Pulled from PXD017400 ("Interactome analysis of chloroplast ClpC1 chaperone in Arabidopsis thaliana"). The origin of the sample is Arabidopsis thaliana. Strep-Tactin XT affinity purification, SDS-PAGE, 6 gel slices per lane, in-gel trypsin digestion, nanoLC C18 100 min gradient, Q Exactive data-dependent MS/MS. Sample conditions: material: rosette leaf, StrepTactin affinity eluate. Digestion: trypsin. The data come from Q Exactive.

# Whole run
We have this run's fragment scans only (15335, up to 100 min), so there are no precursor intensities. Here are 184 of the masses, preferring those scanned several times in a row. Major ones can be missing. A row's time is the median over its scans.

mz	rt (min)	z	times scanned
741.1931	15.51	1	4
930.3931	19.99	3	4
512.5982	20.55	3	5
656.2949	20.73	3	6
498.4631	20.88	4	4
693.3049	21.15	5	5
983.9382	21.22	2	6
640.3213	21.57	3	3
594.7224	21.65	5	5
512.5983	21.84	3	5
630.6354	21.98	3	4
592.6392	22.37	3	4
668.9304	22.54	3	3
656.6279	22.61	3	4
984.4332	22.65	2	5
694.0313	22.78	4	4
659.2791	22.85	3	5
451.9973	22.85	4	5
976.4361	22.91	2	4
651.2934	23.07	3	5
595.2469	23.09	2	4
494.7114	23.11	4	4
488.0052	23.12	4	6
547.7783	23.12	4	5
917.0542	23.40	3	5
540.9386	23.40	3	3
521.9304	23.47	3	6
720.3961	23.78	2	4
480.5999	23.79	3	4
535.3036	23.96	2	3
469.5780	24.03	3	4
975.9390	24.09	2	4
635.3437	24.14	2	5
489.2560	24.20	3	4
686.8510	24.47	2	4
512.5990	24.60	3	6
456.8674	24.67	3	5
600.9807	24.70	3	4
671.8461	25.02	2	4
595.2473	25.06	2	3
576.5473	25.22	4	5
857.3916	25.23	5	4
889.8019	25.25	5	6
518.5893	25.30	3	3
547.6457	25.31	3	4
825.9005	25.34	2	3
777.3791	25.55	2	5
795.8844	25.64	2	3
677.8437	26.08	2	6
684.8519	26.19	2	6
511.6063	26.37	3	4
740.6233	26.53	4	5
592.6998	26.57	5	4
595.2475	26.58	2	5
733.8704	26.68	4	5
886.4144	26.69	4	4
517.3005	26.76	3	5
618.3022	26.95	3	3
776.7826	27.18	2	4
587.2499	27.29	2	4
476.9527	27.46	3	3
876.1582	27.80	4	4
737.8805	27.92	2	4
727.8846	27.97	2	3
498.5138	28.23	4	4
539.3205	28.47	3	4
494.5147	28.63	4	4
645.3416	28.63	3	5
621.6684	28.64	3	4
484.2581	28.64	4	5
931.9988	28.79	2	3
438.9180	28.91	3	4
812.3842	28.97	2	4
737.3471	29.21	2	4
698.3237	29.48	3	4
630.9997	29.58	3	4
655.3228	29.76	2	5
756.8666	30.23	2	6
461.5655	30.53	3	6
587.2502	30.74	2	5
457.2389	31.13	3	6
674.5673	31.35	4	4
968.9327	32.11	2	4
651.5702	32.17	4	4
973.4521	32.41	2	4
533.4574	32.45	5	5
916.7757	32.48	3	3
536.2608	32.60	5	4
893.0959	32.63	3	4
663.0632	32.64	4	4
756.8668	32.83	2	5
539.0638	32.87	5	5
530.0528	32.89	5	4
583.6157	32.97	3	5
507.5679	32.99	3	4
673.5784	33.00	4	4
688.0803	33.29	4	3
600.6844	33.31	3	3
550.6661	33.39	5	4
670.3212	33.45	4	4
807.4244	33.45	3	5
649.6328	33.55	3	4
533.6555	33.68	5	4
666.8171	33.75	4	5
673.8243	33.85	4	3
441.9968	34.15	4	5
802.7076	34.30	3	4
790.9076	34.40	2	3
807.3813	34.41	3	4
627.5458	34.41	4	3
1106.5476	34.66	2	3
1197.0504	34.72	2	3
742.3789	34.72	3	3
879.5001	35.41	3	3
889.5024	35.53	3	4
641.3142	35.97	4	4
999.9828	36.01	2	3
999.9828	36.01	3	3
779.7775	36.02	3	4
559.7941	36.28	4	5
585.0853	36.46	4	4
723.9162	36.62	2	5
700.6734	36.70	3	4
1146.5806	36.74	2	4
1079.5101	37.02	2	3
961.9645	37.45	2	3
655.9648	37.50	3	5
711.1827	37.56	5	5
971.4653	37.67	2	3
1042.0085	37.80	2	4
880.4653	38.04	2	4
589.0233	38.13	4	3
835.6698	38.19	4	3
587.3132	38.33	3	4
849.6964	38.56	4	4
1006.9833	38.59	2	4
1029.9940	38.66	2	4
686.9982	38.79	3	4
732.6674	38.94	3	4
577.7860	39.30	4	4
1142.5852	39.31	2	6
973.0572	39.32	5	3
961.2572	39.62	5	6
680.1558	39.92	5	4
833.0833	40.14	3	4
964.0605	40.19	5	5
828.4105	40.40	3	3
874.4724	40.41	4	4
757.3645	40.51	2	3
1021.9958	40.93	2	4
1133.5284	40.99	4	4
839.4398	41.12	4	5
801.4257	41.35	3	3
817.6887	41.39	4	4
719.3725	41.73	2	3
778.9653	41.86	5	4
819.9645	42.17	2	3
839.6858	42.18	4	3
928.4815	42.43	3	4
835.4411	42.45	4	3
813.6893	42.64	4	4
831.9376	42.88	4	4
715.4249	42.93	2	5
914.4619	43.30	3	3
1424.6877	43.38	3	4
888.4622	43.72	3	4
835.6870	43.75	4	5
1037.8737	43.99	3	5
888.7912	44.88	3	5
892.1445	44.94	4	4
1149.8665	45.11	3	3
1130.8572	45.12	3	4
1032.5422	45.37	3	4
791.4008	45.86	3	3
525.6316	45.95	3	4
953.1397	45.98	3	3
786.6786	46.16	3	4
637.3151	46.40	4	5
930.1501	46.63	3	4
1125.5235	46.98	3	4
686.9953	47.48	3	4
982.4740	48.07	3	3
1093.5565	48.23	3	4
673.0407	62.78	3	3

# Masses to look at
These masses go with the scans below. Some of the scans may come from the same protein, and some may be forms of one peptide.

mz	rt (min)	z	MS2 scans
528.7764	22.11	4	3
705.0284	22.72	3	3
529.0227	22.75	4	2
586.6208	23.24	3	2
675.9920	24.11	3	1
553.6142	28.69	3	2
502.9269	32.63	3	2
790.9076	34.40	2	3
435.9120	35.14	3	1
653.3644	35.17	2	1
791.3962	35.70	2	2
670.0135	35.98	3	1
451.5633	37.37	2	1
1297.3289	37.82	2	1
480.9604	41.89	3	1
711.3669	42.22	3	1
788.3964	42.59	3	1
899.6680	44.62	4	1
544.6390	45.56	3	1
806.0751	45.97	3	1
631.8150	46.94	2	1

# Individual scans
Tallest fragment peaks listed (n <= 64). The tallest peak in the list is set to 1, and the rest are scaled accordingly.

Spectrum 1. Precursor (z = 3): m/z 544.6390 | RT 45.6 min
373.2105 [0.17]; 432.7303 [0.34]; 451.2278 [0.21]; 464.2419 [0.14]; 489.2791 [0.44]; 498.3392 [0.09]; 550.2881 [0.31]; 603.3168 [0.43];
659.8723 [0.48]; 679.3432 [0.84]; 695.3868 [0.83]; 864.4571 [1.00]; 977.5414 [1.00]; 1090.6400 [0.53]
What each peak is:
451.2278 → y3 +FER
550.2881 → y4 +V
679.3432 → y5 +E
864.4571 → y6 +K(cam)
432.7303 → y6++
977.5414 → y7 +L
489.2791 → y7++
1090.6400 → y8 +L
659.8723 → y10++ +DI
695.3868 → y11++ +A
Peptide: EIADILLK(cam)EVFER - fair

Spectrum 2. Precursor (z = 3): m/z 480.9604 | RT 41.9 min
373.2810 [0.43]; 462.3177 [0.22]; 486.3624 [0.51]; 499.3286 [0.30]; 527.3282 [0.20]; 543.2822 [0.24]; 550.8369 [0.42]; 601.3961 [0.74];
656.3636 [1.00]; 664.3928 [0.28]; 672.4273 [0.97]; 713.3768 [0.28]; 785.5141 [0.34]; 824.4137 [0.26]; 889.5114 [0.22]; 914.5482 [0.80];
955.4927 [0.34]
What each peak is:
373.2810 → y3 +LLK
486.3624 → y4 +I
601.3961 → y5 +D
672.4273 → y6 +A
785.5141 → y7 +I
914.5482 → y8 +E
664.3928 → y11++ +EVK(cam)
527.3282 → b4
656.3636 → b5 +E
955.4927 → b8 +IAD
Peptide: LEVK(cam)EIADILLK - tentative or LE(cam)VKEIADILLK - speculative or (cam)-LEVKEIADILLK - speculative

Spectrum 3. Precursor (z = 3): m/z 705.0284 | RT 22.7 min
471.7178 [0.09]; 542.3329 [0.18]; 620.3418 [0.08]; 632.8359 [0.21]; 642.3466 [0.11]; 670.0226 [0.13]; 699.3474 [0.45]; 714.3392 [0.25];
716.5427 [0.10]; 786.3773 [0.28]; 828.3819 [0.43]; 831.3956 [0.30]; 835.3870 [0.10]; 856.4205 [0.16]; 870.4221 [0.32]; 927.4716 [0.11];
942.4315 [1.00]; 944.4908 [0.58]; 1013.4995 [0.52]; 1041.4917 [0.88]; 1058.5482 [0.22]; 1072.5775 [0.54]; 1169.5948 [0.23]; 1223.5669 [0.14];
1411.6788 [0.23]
What each peak is:
542.3329 → y5
831.3956 → y7 +EC(cam)
944.4908 → y8 +L
1072.5775 → y9 +K
714.3392 → b6
828.3819 → b7 +N
942.4315 → b8 +N
471.7178 → b8++
1041.4917 → b9 +V
1169.5948 → b10 +K
786.3773 → b13++ +LEC(cam)
870.4221 → b15++ +PA
927.4716 → y8-NH3
632.8359 → b11-H2O++
1013.4995 → a9
699.3474 → precursor-NH3+++
Peptide: VVRDEN(deam)NNVKLEC(cam)PAINK - fair or VVRDENN(deam)NVKLEC(cam)PAINK - speculative

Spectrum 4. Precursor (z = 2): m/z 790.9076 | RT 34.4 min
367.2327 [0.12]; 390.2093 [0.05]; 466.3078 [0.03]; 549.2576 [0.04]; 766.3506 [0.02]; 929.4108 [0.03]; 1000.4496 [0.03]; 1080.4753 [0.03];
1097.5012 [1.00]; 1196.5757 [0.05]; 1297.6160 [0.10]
What each peak is:
390.2093 → y3 +SQR
766.3506 → y6 +FND
929.4108 → y7 +Y
1000.4496 → y8 +A
1097.5012 → y9 +P
549.2576 → y9++
1196.5757 → y10 +V
1297.6160 → y11 +T
1080.4753 → y9-NH3
367.2327 → b4-H2O
466.3078 → b5-H2O
Peptide: AVITVPAYFNDSQR - firm

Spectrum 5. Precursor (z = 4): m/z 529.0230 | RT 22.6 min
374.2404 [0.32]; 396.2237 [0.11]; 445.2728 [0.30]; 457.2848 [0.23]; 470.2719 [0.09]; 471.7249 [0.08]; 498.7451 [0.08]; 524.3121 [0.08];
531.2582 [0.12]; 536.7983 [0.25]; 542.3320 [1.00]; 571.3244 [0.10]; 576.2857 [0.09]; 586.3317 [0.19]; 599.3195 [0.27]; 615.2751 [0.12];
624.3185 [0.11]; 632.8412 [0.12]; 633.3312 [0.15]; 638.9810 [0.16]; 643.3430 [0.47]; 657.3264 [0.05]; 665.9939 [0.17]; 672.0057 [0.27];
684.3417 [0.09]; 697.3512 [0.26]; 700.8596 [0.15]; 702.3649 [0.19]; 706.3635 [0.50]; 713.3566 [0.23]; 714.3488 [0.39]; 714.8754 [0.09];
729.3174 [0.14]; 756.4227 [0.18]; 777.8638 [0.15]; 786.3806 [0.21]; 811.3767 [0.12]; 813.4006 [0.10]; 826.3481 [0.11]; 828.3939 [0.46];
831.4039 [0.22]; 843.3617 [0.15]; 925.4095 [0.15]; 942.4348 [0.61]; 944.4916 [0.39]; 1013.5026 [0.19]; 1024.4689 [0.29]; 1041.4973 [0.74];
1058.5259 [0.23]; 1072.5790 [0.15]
What each peak is:
374.2404 → y3 +INK
445.2728 → y4 +A
542.3320 → y5 +P
702.3649 → y6 +C(cam)
831.4039 → y7 +E
944.4916 → y8 +L
1072.5790 → y9 +K
536.7983 → y9++
586.3317 → y10++ +V
643.3430 → y11++ +N
700.8596 → y12++ +N(deam)
638.9810 → y16+++
672.0057 → y17+++ +V
470.2719 → b4
599.3195 → b5 +E
713.3566 → b6 +N
828.3939 → b7 +N(deam)
942.4348 → b8 +N
471.7249 → b8++
1041.4973 → b9 +V
706.3635 → b12++ +KLE
786.3806 → b13++ +C(cam)
813.4006 → y7-H2O
925.4095 → b8-NH3
1024.4689 → b9-NH3
576.2857 → b10-H2O++
632.8412 → b11-H2O++
633.3312 → b11-NH3++
697.3512 → b12-H2O++
777.8638 → b13-NH3++
571.3244 → a5
1013.5026 → a9
396.2237 → PAIN internal
531.2582 → KLEC(cam) internal
Peptide: VVRDENN(deam)NVKLEC(cam)PAINK - fair or VVRDEN(deam)NNVKLEC(cam)PAINK - speculative

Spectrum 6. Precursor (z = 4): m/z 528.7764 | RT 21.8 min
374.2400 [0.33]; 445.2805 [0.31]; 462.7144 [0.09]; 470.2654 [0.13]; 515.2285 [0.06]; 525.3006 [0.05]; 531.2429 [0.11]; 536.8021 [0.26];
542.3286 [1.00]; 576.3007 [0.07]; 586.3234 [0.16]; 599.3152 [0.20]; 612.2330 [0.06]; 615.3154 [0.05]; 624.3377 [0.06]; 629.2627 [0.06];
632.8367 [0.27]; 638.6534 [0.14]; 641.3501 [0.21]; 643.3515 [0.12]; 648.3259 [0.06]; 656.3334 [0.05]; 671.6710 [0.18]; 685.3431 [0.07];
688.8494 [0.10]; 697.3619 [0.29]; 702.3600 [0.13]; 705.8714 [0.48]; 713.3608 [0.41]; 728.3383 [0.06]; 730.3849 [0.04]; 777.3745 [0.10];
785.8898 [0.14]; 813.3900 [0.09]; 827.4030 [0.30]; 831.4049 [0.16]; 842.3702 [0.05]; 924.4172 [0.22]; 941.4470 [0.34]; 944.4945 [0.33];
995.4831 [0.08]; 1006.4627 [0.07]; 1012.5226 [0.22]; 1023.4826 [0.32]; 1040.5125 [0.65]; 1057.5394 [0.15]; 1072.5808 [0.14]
What each peak is:
374.2400 → y3 +INK
445.2805 → y4 +A
542.3286 → y5 +P
702.3600 → y6 +C(cam)
831.4049 → y7 +E
944.4945 → y8 +L
1072.5808 → y9 +K
536.8021 → y9++
586.3234 → y10++ +V
643.3515 → y11++ +N
638.6534 → y16+++
671.6710 → y17+++ +V
470.2654 → b4
599.3152 → b5 +E
713.3608 → b6 +N
827.4030 → b7 +N
941.4470 → b8 +N
1040.5125 → b9 +V
641.3501 → b11++ +KL
705.8714 → b12++ +E
785.8898 → b13++ +C(cam)
525.3006 → y5-NH3
685.3431 → y6-NH3
813.3900 → y7-H2O
924.4172 → b8-NH3
462.7144 → b8-NH3++
1023.4826 → b9-NH3
576.3007 → b10-NH3++
632.8367 → b11-NH3++
697.3619 → b12-NH3++
777.3745 → b13-NH3++
1012.5226 → a9
Peptide: VVRDENNNVKLEC(cam)PAINK - firm

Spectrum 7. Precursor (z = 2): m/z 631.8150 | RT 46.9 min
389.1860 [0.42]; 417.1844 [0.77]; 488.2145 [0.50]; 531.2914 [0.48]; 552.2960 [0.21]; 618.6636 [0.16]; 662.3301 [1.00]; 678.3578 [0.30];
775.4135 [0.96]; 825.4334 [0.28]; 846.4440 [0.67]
What each peak is:
531.2914 → y5
662.3301 → y6 +M
775.4135 → y7 +L
846.4440 → y8 +A
417.1844 → b4
488.2145 → b5 +A
Peptide: (pyro)-QSAFALMGDLAR - good

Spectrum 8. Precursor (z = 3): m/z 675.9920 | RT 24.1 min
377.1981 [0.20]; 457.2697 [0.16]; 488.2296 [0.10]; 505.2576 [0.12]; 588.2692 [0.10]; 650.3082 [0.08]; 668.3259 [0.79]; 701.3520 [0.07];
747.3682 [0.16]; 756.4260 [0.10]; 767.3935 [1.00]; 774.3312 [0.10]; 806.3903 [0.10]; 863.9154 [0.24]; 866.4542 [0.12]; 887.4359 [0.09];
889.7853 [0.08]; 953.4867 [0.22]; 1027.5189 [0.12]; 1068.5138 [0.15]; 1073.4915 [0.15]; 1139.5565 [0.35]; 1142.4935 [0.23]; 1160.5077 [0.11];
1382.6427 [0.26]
What each peak is:
377.1981 → y3 +TEK
505.2576 → y4 +Q
668.3259 → y5 +Y
767.3935 → y6 +V
866.4542 → y7 +V
953.4867 → y8 +S
1068.5138 → y9 +D
1139.5565 → y10 +A
1382.6427 → y12 +N(deam)Q
806.3903 → y14++ +TK
863.9154 → y15++ +D
1073.4915 → b10
1160.5077 → b11 +S
488.2296 → y4-NH3
650.3082 → y5-H2O
747.3682 → y13-NH3++
1142.4935 → b11-H2O
Peptide: DAIDTKN(deam)QADSVVYQTEK - good or DAIDTKNQ(deam)ADSVVYQTEK - speculative

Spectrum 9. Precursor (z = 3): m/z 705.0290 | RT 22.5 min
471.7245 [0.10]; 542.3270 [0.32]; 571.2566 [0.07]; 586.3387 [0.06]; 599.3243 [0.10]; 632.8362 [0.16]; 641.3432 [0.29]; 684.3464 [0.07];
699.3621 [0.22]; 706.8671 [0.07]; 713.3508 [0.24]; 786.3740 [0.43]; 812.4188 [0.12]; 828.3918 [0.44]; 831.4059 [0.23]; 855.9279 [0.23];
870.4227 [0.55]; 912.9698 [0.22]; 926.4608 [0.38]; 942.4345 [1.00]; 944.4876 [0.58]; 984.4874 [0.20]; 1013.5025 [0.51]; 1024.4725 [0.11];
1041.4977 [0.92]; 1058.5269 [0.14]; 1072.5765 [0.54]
Relative to scan 6, this peptide measures about 0.99 Da heavier. Recurring here: that scan's b5, b6, y5, y7, y8 and y9. Moved by the same mass, divided by the ion's charge: that scan's b7 to 828.3918, b8 to 942.4345, b9 to 1041.4977, b13++ to 786.3740.
What each peak is:
542.3270 → y5
831.4059 → y7 +EC(cam)
944.4876 → y8 +L
1072.5765 → y9 +K
586.3387 → y10++ +V
599.3243 → b5
713.3508 → b6 +N
828.3918 → b7 +N(deam)
942.4345 → b8 +N
471.7245 → b8++
1041.4977 → b9 +V
786.3740 → b13++
870.4227 → b15++ +PA
926.4608 → y8-H2O
1024.4725 → b9-NH3
632.8362 → b11-H2O++
1013.5025 → a9
699.3621 → precursor-NH3+++
Peptide: VVRDENN(deam)NVKLEC(cam)PAINK - fair or VVRDENNN(deam)VKLEC(cam)PAINK - speculative or VVRDEN(deam)NNVKLEC(cam)PAINK - speculative

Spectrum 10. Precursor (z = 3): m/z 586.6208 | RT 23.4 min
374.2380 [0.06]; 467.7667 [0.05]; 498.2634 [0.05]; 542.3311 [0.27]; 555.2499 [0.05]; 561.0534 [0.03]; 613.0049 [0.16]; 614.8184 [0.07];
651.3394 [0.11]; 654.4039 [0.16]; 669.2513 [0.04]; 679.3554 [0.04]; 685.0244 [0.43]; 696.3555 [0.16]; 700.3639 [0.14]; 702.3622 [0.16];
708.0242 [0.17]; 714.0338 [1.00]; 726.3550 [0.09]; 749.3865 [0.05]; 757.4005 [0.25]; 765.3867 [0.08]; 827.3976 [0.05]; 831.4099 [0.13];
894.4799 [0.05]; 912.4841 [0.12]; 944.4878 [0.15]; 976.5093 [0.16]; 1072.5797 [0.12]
Compared with scan 6, the neutral mass is about 354.24 Da lighter. Recurring here: scan 6's y3, y5, y6, y7, y8 and y9.
What each peak is:
374.2380 → y3 +INK
542.3311 → y5 +PA
702.3622 → y6 +C(cam)
831.4099 → y7 +E
944.4878 → y8 +L
1072.5797 → y9 +K
700.3639 → y12++ +NNV
757.4005 → y13++ +N
669.2513 → b6-NH3
Peptide: DENNNVKLEC(cam)PAINK - firm

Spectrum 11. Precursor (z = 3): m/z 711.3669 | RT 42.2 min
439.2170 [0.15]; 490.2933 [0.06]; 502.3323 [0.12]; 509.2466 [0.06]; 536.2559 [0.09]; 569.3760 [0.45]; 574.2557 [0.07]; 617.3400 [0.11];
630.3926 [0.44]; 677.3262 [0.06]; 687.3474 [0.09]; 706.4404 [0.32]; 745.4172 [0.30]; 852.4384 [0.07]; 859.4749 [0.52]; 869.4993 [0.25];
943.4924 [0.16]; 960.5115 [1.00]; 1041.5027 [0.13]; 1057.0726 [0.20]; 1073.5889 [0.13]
What each peak is:
502.3323 → y4
630.3926 → y6 +GA
745.4172 → y7 +D
859.4749 → y8 +N
960.5115 → y9 +T
1073.5889 → y10 +I
574.2557 → b5
687.3474 → b6 +I
943.4924 → y9-NH3
1041.5027 → b10-H2O
Peptide: MLVDDIGDVTITNDGATILR - good

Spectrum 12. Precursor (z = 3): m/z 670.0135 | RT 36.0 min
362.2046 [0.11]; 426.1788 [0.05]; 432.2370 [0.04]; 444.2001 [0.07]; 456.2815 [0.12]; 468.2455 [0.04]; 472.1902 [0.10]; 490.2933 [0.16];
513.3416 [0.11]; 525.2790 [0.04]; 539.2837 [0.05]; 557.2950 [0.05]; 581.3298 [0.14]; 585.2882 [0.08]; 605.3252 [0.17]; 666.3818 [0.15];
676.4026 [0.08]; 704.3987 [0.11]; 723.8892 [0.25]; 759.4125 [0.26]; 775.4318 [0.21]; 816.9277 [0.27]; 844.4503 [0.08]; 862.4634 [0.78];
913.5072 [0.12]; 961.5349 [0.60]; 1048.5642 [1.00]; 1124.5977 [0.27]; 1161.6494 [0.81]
What each peak is:
362.2046 → y4
605.3252 → y6 +DK
704.3987 → y7 +V
775.4318 → y8 +A
862.4634 → y9 +S
961.5349 → y10 +V
1048.5642 → y11 +S
1161.6494 → y12 +L
581.3298 → y12++
666.3818 → y14++ +GI
723.8892 → y15++ +N(deam)
759.4125 → y16++ +A
816.9277 → y17++ +D
844.4503 → y9-H2O
Peptide: FDIDAN(deam)GILSVSAVDKGTGK - firm

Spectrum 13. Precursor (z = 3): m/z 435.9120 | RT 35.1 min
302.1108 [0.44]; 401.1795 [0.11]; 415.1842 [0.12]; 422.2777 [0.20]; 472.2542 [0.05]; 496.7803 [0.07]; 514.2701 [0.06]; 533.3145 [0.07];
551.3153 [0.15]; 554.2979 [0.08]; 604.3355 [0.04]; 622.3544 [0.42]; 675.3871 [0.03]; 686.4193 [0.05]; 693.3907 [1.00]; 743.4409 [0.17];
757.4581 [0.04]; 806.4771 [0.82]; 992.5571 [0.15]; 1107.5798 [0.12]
What each peak is:
422.2777 → y3 +FKK
551.3153 → y4 +E
622.3544 → y5 +A
693.3907 → y6 +A
806.4771 → y7 +L
992.5571 → y8 +W
496.7803 → y8++
1107.5798 → y9 +D
554.2979 → y9++
533.3145 → y4-H2O
604.3355 → y5-H2O
675.3871 → y6-H2O
302.1108 → DW internal
401.1795 → VDW internal
Peptide: VVDWLAAEFKK - firm

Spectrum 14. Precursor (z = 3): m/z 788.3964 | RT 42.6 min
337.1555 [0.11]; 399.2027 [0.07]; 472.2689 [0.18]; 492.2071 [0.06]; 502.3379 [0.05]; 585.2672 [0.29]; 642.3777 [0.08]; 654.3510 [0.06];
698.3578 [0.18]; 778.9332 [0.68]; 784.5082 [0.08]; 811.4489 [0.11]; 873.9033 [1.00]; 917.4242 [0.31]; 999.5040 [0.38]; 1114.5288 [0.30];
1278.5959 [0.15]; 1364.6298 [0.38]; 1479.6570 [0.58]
What each peak is:
399.2027 → y3 +HSR
585.2672 → y5 +GE
698.3578 → y6 +I
811.4489 → y7 +I
999.5040 → y9 +GM
1114.5288 → y10 +D
1364.6298 → y12 +SY
1479.6570 → y13 +D
873.9033 → y16++ +PGL
917.4242 → y17++ +S
Peptide: GILFVSPGLDSYDGMIIGEHSR - good

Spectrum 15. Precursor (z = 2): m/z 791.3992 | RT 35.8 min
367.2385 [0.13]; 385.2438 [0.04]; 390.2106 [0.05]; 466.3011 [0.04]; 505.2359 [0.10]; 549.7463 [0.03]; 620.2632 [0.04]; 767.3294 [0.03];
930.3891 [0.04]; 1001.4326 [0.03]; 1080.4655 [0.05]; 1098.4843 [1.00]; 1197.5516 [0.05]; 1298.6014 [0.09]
Relative to scan 4, the neutral mass is about 0.98 Da heavier. Shared peaks include that scan's y3. Moved by the same mass, divided by the ion's charge: that scan's y6 to 767.3294, y7 to 930.3891, y8 to 1001.4326, y9 to 1098.4843, y9++ to 549.7463.
What each peak is:
390.2106 → y3 +SQR
505.2359 → y4 +D
620.2632 → y5 +N(deam)
767.3294 → y6 +F
930.3891 → y7 +Y
1001.4326 → y8 +A
1098.4843 → y9 +P
549.7463 → y9++
1197.5516 → y10 +V
1298.6014 → y11 +T
385.2438 → b4
1080.4655 → y9-H2O
466.3011 → b5-H2O
Peptide: AVITVPAYFN(deam)DSQR - firm

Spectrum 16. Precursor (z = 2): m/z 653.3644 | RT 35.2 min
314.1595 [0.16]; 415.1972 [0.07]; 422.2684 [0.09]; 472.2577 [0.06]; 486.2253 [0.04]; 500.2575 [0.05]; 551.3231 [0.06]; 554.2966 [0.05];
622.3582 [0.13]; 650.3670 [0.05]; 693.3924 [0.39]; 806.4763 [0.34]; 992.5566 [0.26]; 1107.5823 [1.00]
The same neutral mass as scan 13, at another charge and at about the same time. Shared peaks include scan 13's y4, y5, y6, y7, y8, y9 and y9++.
What each peak is:
551.3231 → y4
622.3582 → y5 +A
693.3924 → y6 +A
806.4763 → y7 +L
992.5566 → y8 +W
1107.5823 → y9 +D
554.2966 → y9++
500.2575 → b4
472.2577 → a4
415.1972 → DWL internal
Peptide: VVDWLAAEFKK - firm

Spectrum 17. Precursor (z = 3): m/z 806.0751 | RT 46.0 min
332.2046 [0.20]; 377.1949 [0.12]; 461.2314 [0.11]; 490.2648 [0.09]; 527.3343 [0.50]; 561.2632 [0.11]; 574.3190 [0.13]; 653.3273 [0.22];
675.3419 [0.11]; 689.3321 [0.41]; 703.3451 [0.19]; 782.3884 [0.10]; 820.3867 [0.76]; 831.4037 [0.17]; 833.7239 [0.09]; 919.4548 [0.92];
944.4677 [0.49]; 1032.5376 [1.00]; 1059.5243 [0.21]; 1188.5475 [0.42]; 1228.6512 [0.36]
What each peak is:
461.2314 → y4
574.3190 → y5 +L
820.3867 → y7 +MD
919.4548 → y8 +V
1032.5376 → y9 +L
1228.6512 → y11 +PV
782.3884 → y21+++
703.3451 → b7
831.4037 → b8 +Q
944.4677 → b9 +L
1059.5243 → b10 +D
1188.5475 → b11 +E
675.3419 → a7
561.2632 → TW(diox)IQ internal
Peptide: AAGATW(diox)IQLDEPVLVMDLEGQK - speculative

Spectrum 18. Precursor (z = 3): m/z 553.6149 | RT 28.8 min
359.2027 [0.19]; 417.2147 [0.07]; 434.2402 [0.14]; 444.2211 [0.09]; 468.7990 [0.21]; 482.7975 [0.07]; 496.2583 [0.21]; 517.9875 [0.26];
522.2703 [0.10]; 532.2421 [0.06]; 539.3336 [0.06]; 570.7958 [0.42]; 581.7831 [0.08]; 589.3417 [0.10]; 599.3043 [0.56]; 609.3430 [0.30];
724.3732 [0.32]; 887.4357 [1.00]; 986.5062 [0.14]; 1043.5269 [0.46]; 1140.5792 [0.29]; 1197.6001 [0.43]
What each peak is:
359.2027 → y3 +SPR
496.2583 → y4 +H
609.3430 → y5 +I
724.3732 → y6 +D
887.4357 → y7 +Y
444.2211 → y7++
986.5062 → y8 +V
1043.5269 → y9 +G
522.2703 → y9++
1140.5792 → y10 +P
570.7958 → y10++
1197.6001 → y11 +G
599.3043 → y11++
417.2147 → PGVY internal
532.2421 → PGVYD internal
Peptide: YGAGIGPGVYDIHSPR - firm

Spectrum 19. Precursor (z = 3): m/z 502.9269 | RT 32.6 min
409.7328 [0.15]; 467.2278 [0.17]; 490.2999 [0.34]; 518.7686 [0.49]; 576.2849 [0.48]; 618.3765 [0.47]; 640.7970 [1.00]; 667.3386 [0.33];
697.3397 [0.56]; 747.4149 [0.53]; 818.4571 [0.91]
What each peak is:
618.3765 → y5
747.4149 → y6 +E
818.4571 → y7 +A
409.7328 → y7++
518.7686 → y9++ +SM
576.2849 → y10++ +D
640.7970 → y11++ +E
697.3397 → y12++ +L
Peptide: LLEDSMAEKMLAR - firm

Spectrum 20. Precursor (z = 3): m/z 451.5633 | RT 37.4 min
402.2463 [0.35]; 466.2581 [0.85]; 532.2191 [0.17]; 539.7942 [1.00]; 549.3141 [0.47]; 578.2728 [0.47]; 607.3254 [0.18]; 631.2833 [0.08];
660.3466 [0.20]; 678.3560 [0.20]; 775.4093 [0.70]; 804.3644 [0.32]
What each peak is:
402.2463 → y3 +LNR
549.3141 → y4 +F
678.3560 → y5 +E
775.4093 → y6 +P
466.2581 → y7++ +R
539.7942 → y8++ +F
578.2728 → b4
804.3644 → b6 +PE
660.3466 → y5-H2O
Peptide: (pyro)-QYFRPEFLNR - firm

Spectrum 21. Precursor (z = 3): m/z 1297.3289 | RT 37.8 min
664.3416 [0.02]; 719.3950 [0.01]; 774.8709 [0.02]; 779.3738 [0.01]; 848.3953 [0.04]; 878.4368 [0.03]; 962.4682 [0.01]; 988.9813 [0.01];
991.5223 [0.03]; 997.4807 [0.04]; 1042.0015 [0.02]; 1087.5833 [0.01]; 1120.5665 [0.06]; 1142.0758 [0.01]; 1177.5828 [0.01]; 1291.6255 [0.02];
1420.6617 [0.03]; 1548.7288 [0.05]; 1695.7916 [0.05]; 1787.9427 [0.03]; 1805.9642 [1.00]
What each peak is: -
Peptide: no confident match

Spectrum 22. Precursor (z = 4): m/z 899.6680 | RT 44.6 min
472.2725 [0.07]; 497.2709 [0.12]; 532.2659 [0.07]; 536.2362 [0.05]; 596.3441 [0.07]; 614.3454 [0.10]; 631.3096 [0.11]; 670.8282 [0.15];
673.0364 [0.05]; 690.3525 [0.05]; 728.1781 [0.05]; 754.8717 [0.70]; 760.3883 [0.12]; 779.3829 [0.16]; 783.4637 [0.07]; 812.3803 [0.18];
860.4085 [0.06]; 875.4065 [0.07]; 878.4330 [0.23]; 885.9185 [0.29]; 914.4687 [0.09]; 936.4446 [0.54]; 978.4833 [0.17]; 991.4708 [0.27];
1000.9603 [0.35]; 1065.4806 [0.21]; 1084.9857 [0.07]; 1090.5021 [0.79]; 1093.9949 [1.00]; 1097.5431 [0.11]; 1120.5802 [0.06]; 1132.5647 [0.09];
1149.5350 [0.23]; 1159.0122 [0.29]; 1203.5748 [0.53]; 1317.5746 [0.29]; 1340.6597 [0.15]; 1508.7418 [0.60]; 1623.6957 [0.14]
What each peak is:
532.2659 → y4
760.3883 → y6 +EV
875.4065 → y7 +D
1090.5021 → y10 +GSA
1203.5748 → y11 +L
1340.6597 → y12 +H
670.8282 → y12++
1508.7418 → y14 +PA
754.8717 → y14++
812.3803 → y15++ +D
885.9185 → y16++ +F
936.4446 → y17++ +T
1000.9603 → y18++ +E
1065.4806 → y19++ +E
1093.9949 → y20++ +G
614.3454 → b7
1084.9857 → y20-H2O++
497.2709 → b6-H2O
596.3441 → b7-H2O
Peptide: ATGATLVTTFADMEGEETFDPAHLGSADEVVEER - good

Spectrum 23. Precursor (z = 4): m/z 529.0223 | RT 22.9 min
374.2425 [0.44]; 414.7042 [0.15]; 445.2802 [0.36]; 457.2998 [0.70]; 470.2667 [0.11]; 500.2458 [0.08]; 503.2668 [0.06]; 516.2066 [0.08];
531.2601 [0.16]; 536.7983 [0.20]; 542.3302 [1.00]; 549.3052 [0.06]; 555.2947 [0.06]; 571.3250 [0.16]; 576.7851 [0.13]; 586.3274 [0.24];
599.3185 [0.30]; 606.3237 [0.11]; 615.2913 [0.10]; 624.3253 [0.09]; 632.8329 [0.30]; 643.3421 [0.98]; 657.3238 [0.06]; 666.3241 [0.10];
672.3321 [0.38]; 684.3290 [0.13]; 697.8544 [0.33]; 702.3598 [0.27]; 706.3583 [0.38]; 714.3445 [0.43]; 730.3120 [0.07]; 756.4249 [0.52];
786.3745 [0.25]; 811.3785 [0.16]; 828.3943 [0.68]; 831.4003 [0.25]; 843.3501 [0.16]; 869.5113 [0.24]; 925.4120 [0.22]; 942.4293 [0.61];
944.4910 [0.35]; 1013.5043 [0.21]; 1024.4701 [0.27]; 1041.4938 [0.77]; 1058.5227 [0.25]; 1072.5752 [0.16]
Relative to scan 6, the neutral mass is about 0.98 Da heavier. Shared peaks include that scan's y5, y6, y7, y8, y9, y9++, y10++ and y11++. Moved by the same mass, divided by the ion's charge: scan 6's b6 to 714.3445, b7 to 828.3943, b8 to 942.4293, b9 to 1041.4938, b12++ to 706.3583.
What each peak is:
374.2425 → y3 +INK
445.2802 → y4 +A
542.3302 → y5 +P
702.3598 → y6 +C(cam)
831.4003 → y7 +E
944.4910 → y8 +L
1072.5752 → y9 +K
536.7983 → y9++
586.3274 → y10++ +V
643.3421 → y11++ +N
470.2667 → b4
599.3185 → b5 +E
714.3445 → b6 +N(deam)
828.3943 → b7 +N
414.7042 → b7++
942.4293 → b8 +N
1041.4938 → b9 +V
706.3583 → b12++ +KLE
786.3745 → b13++ +C(cam)
925.4120 → b8-NH3
1024.4701 → b9-NH3
576.7851 → b10-NH3++
632.8329 → b11-H2O++
697.8544 → b12-NH3++
1013.5043 → a9
500.2458 → VRDE internal
516.2066 → RDEN(deam) internal
531.2601 → KLEC(cam) internal
Peptide: VVRDEN(deam)NNVKLEC(cam)PAINK - good or VVRDENN(deam)NVKLEC(cam)PAINK - speculative

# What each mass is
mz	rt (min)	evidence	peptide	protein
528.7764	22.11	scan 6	VVRDENNNVKLEC(cam)PAINK	HSP70-6
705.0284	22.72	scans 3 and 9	VVRDENN(deam)NVKLEC(cam)PAINK (site uncertain)	HSP70-6
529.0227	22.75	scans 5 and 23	VVRDEN(deam)NNVKLEC(cam)PAINK (site uncertain)	HSP70-6
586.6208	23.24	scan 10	DENNNVKLEC(cam)PAINK	HSP70-6
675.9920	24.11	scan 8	DAIDTKN(deam)QADSVVYQTEK (site uncertain)	HSP70-6 (or a close relative)
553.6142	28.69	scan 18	YGAGIGPGVYDIHSPR	MS1 (or a close relative)
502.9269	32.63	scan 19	LLEDSMAEKMLAR	CLPC1
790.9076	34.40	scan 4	AVITVPAYFNDSQR	HSP70-6 (or a close relative)
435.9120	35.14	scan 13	VVDWLAAEFKK	HSP70-6
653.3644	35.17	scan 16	VVDWLAAEFKK	HSP70-6
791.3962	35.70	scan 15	AVITVPAYFN(deam)DSQR	HSP70-6 (or a close relative)
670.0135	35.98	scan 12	FDIDAN(deam)GILSVSAVDKGTGK	HSP70-6
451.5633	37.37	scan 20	(pyro)-QYFRPEFLNR	CLPC1 (or a close relative)
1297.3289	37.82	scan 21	unknown	-
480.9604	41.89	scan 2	LEVK(cam)EIADILLK (only a guess)	CLPC1, if the peptide is right
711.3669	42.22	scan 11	MLVDDIGDVTITNDGATILR	CCT1
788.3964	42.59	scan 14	GILFVSPGLDSYDGMIIGEHSR	Elongation factor family protein (F4IPW5)
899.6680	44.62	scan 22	ATGATLVTTFADMEGEETFDPAHLGSADEVVEER	CCT1
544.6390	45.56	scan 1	EIADILLK(cam)EVFER (uncertain)	CLPC1, if the peptide is right
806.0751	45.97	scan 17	AAGATW(diox)IQLDEPVLVMDLEGQK (only a guess)	MS1, if the peptide is right
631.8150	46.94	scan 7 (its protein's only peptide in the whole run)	(pyro)-QSAFALMGDLAR	TRN1 (rests on one peptide)

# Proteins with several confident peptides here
- Scans 3, 4, 5, 6, 8, 9, 10, 12, 13, 15, 16 and 23: 6 peptides of Heat shock 70 kDa protein 6, chloroplastic (HSP70-6, Q9STW6). These scans cover residues 167-184, 214-227, 307-317, 547-566 and 602-619 of its 718 residues. 2 of the peptides could also come from a close relative.
- Scans 11 and 22: 2 peptides of T-complex protein 1 subunit alpha (CCT1, P28769). These scans cover residues 47-66 and 325-358 of its 545 residues.
- Scans 19 and 20: 2 peptides of Chaperone protein ClpC1, chloroplastic (CLPC1, Q9FI56). These scans cover residues 798-807 and 875-887 of its 929 residues. 1 of the peptides could also come from a close relative. Scans 1 and 2 may belong here too.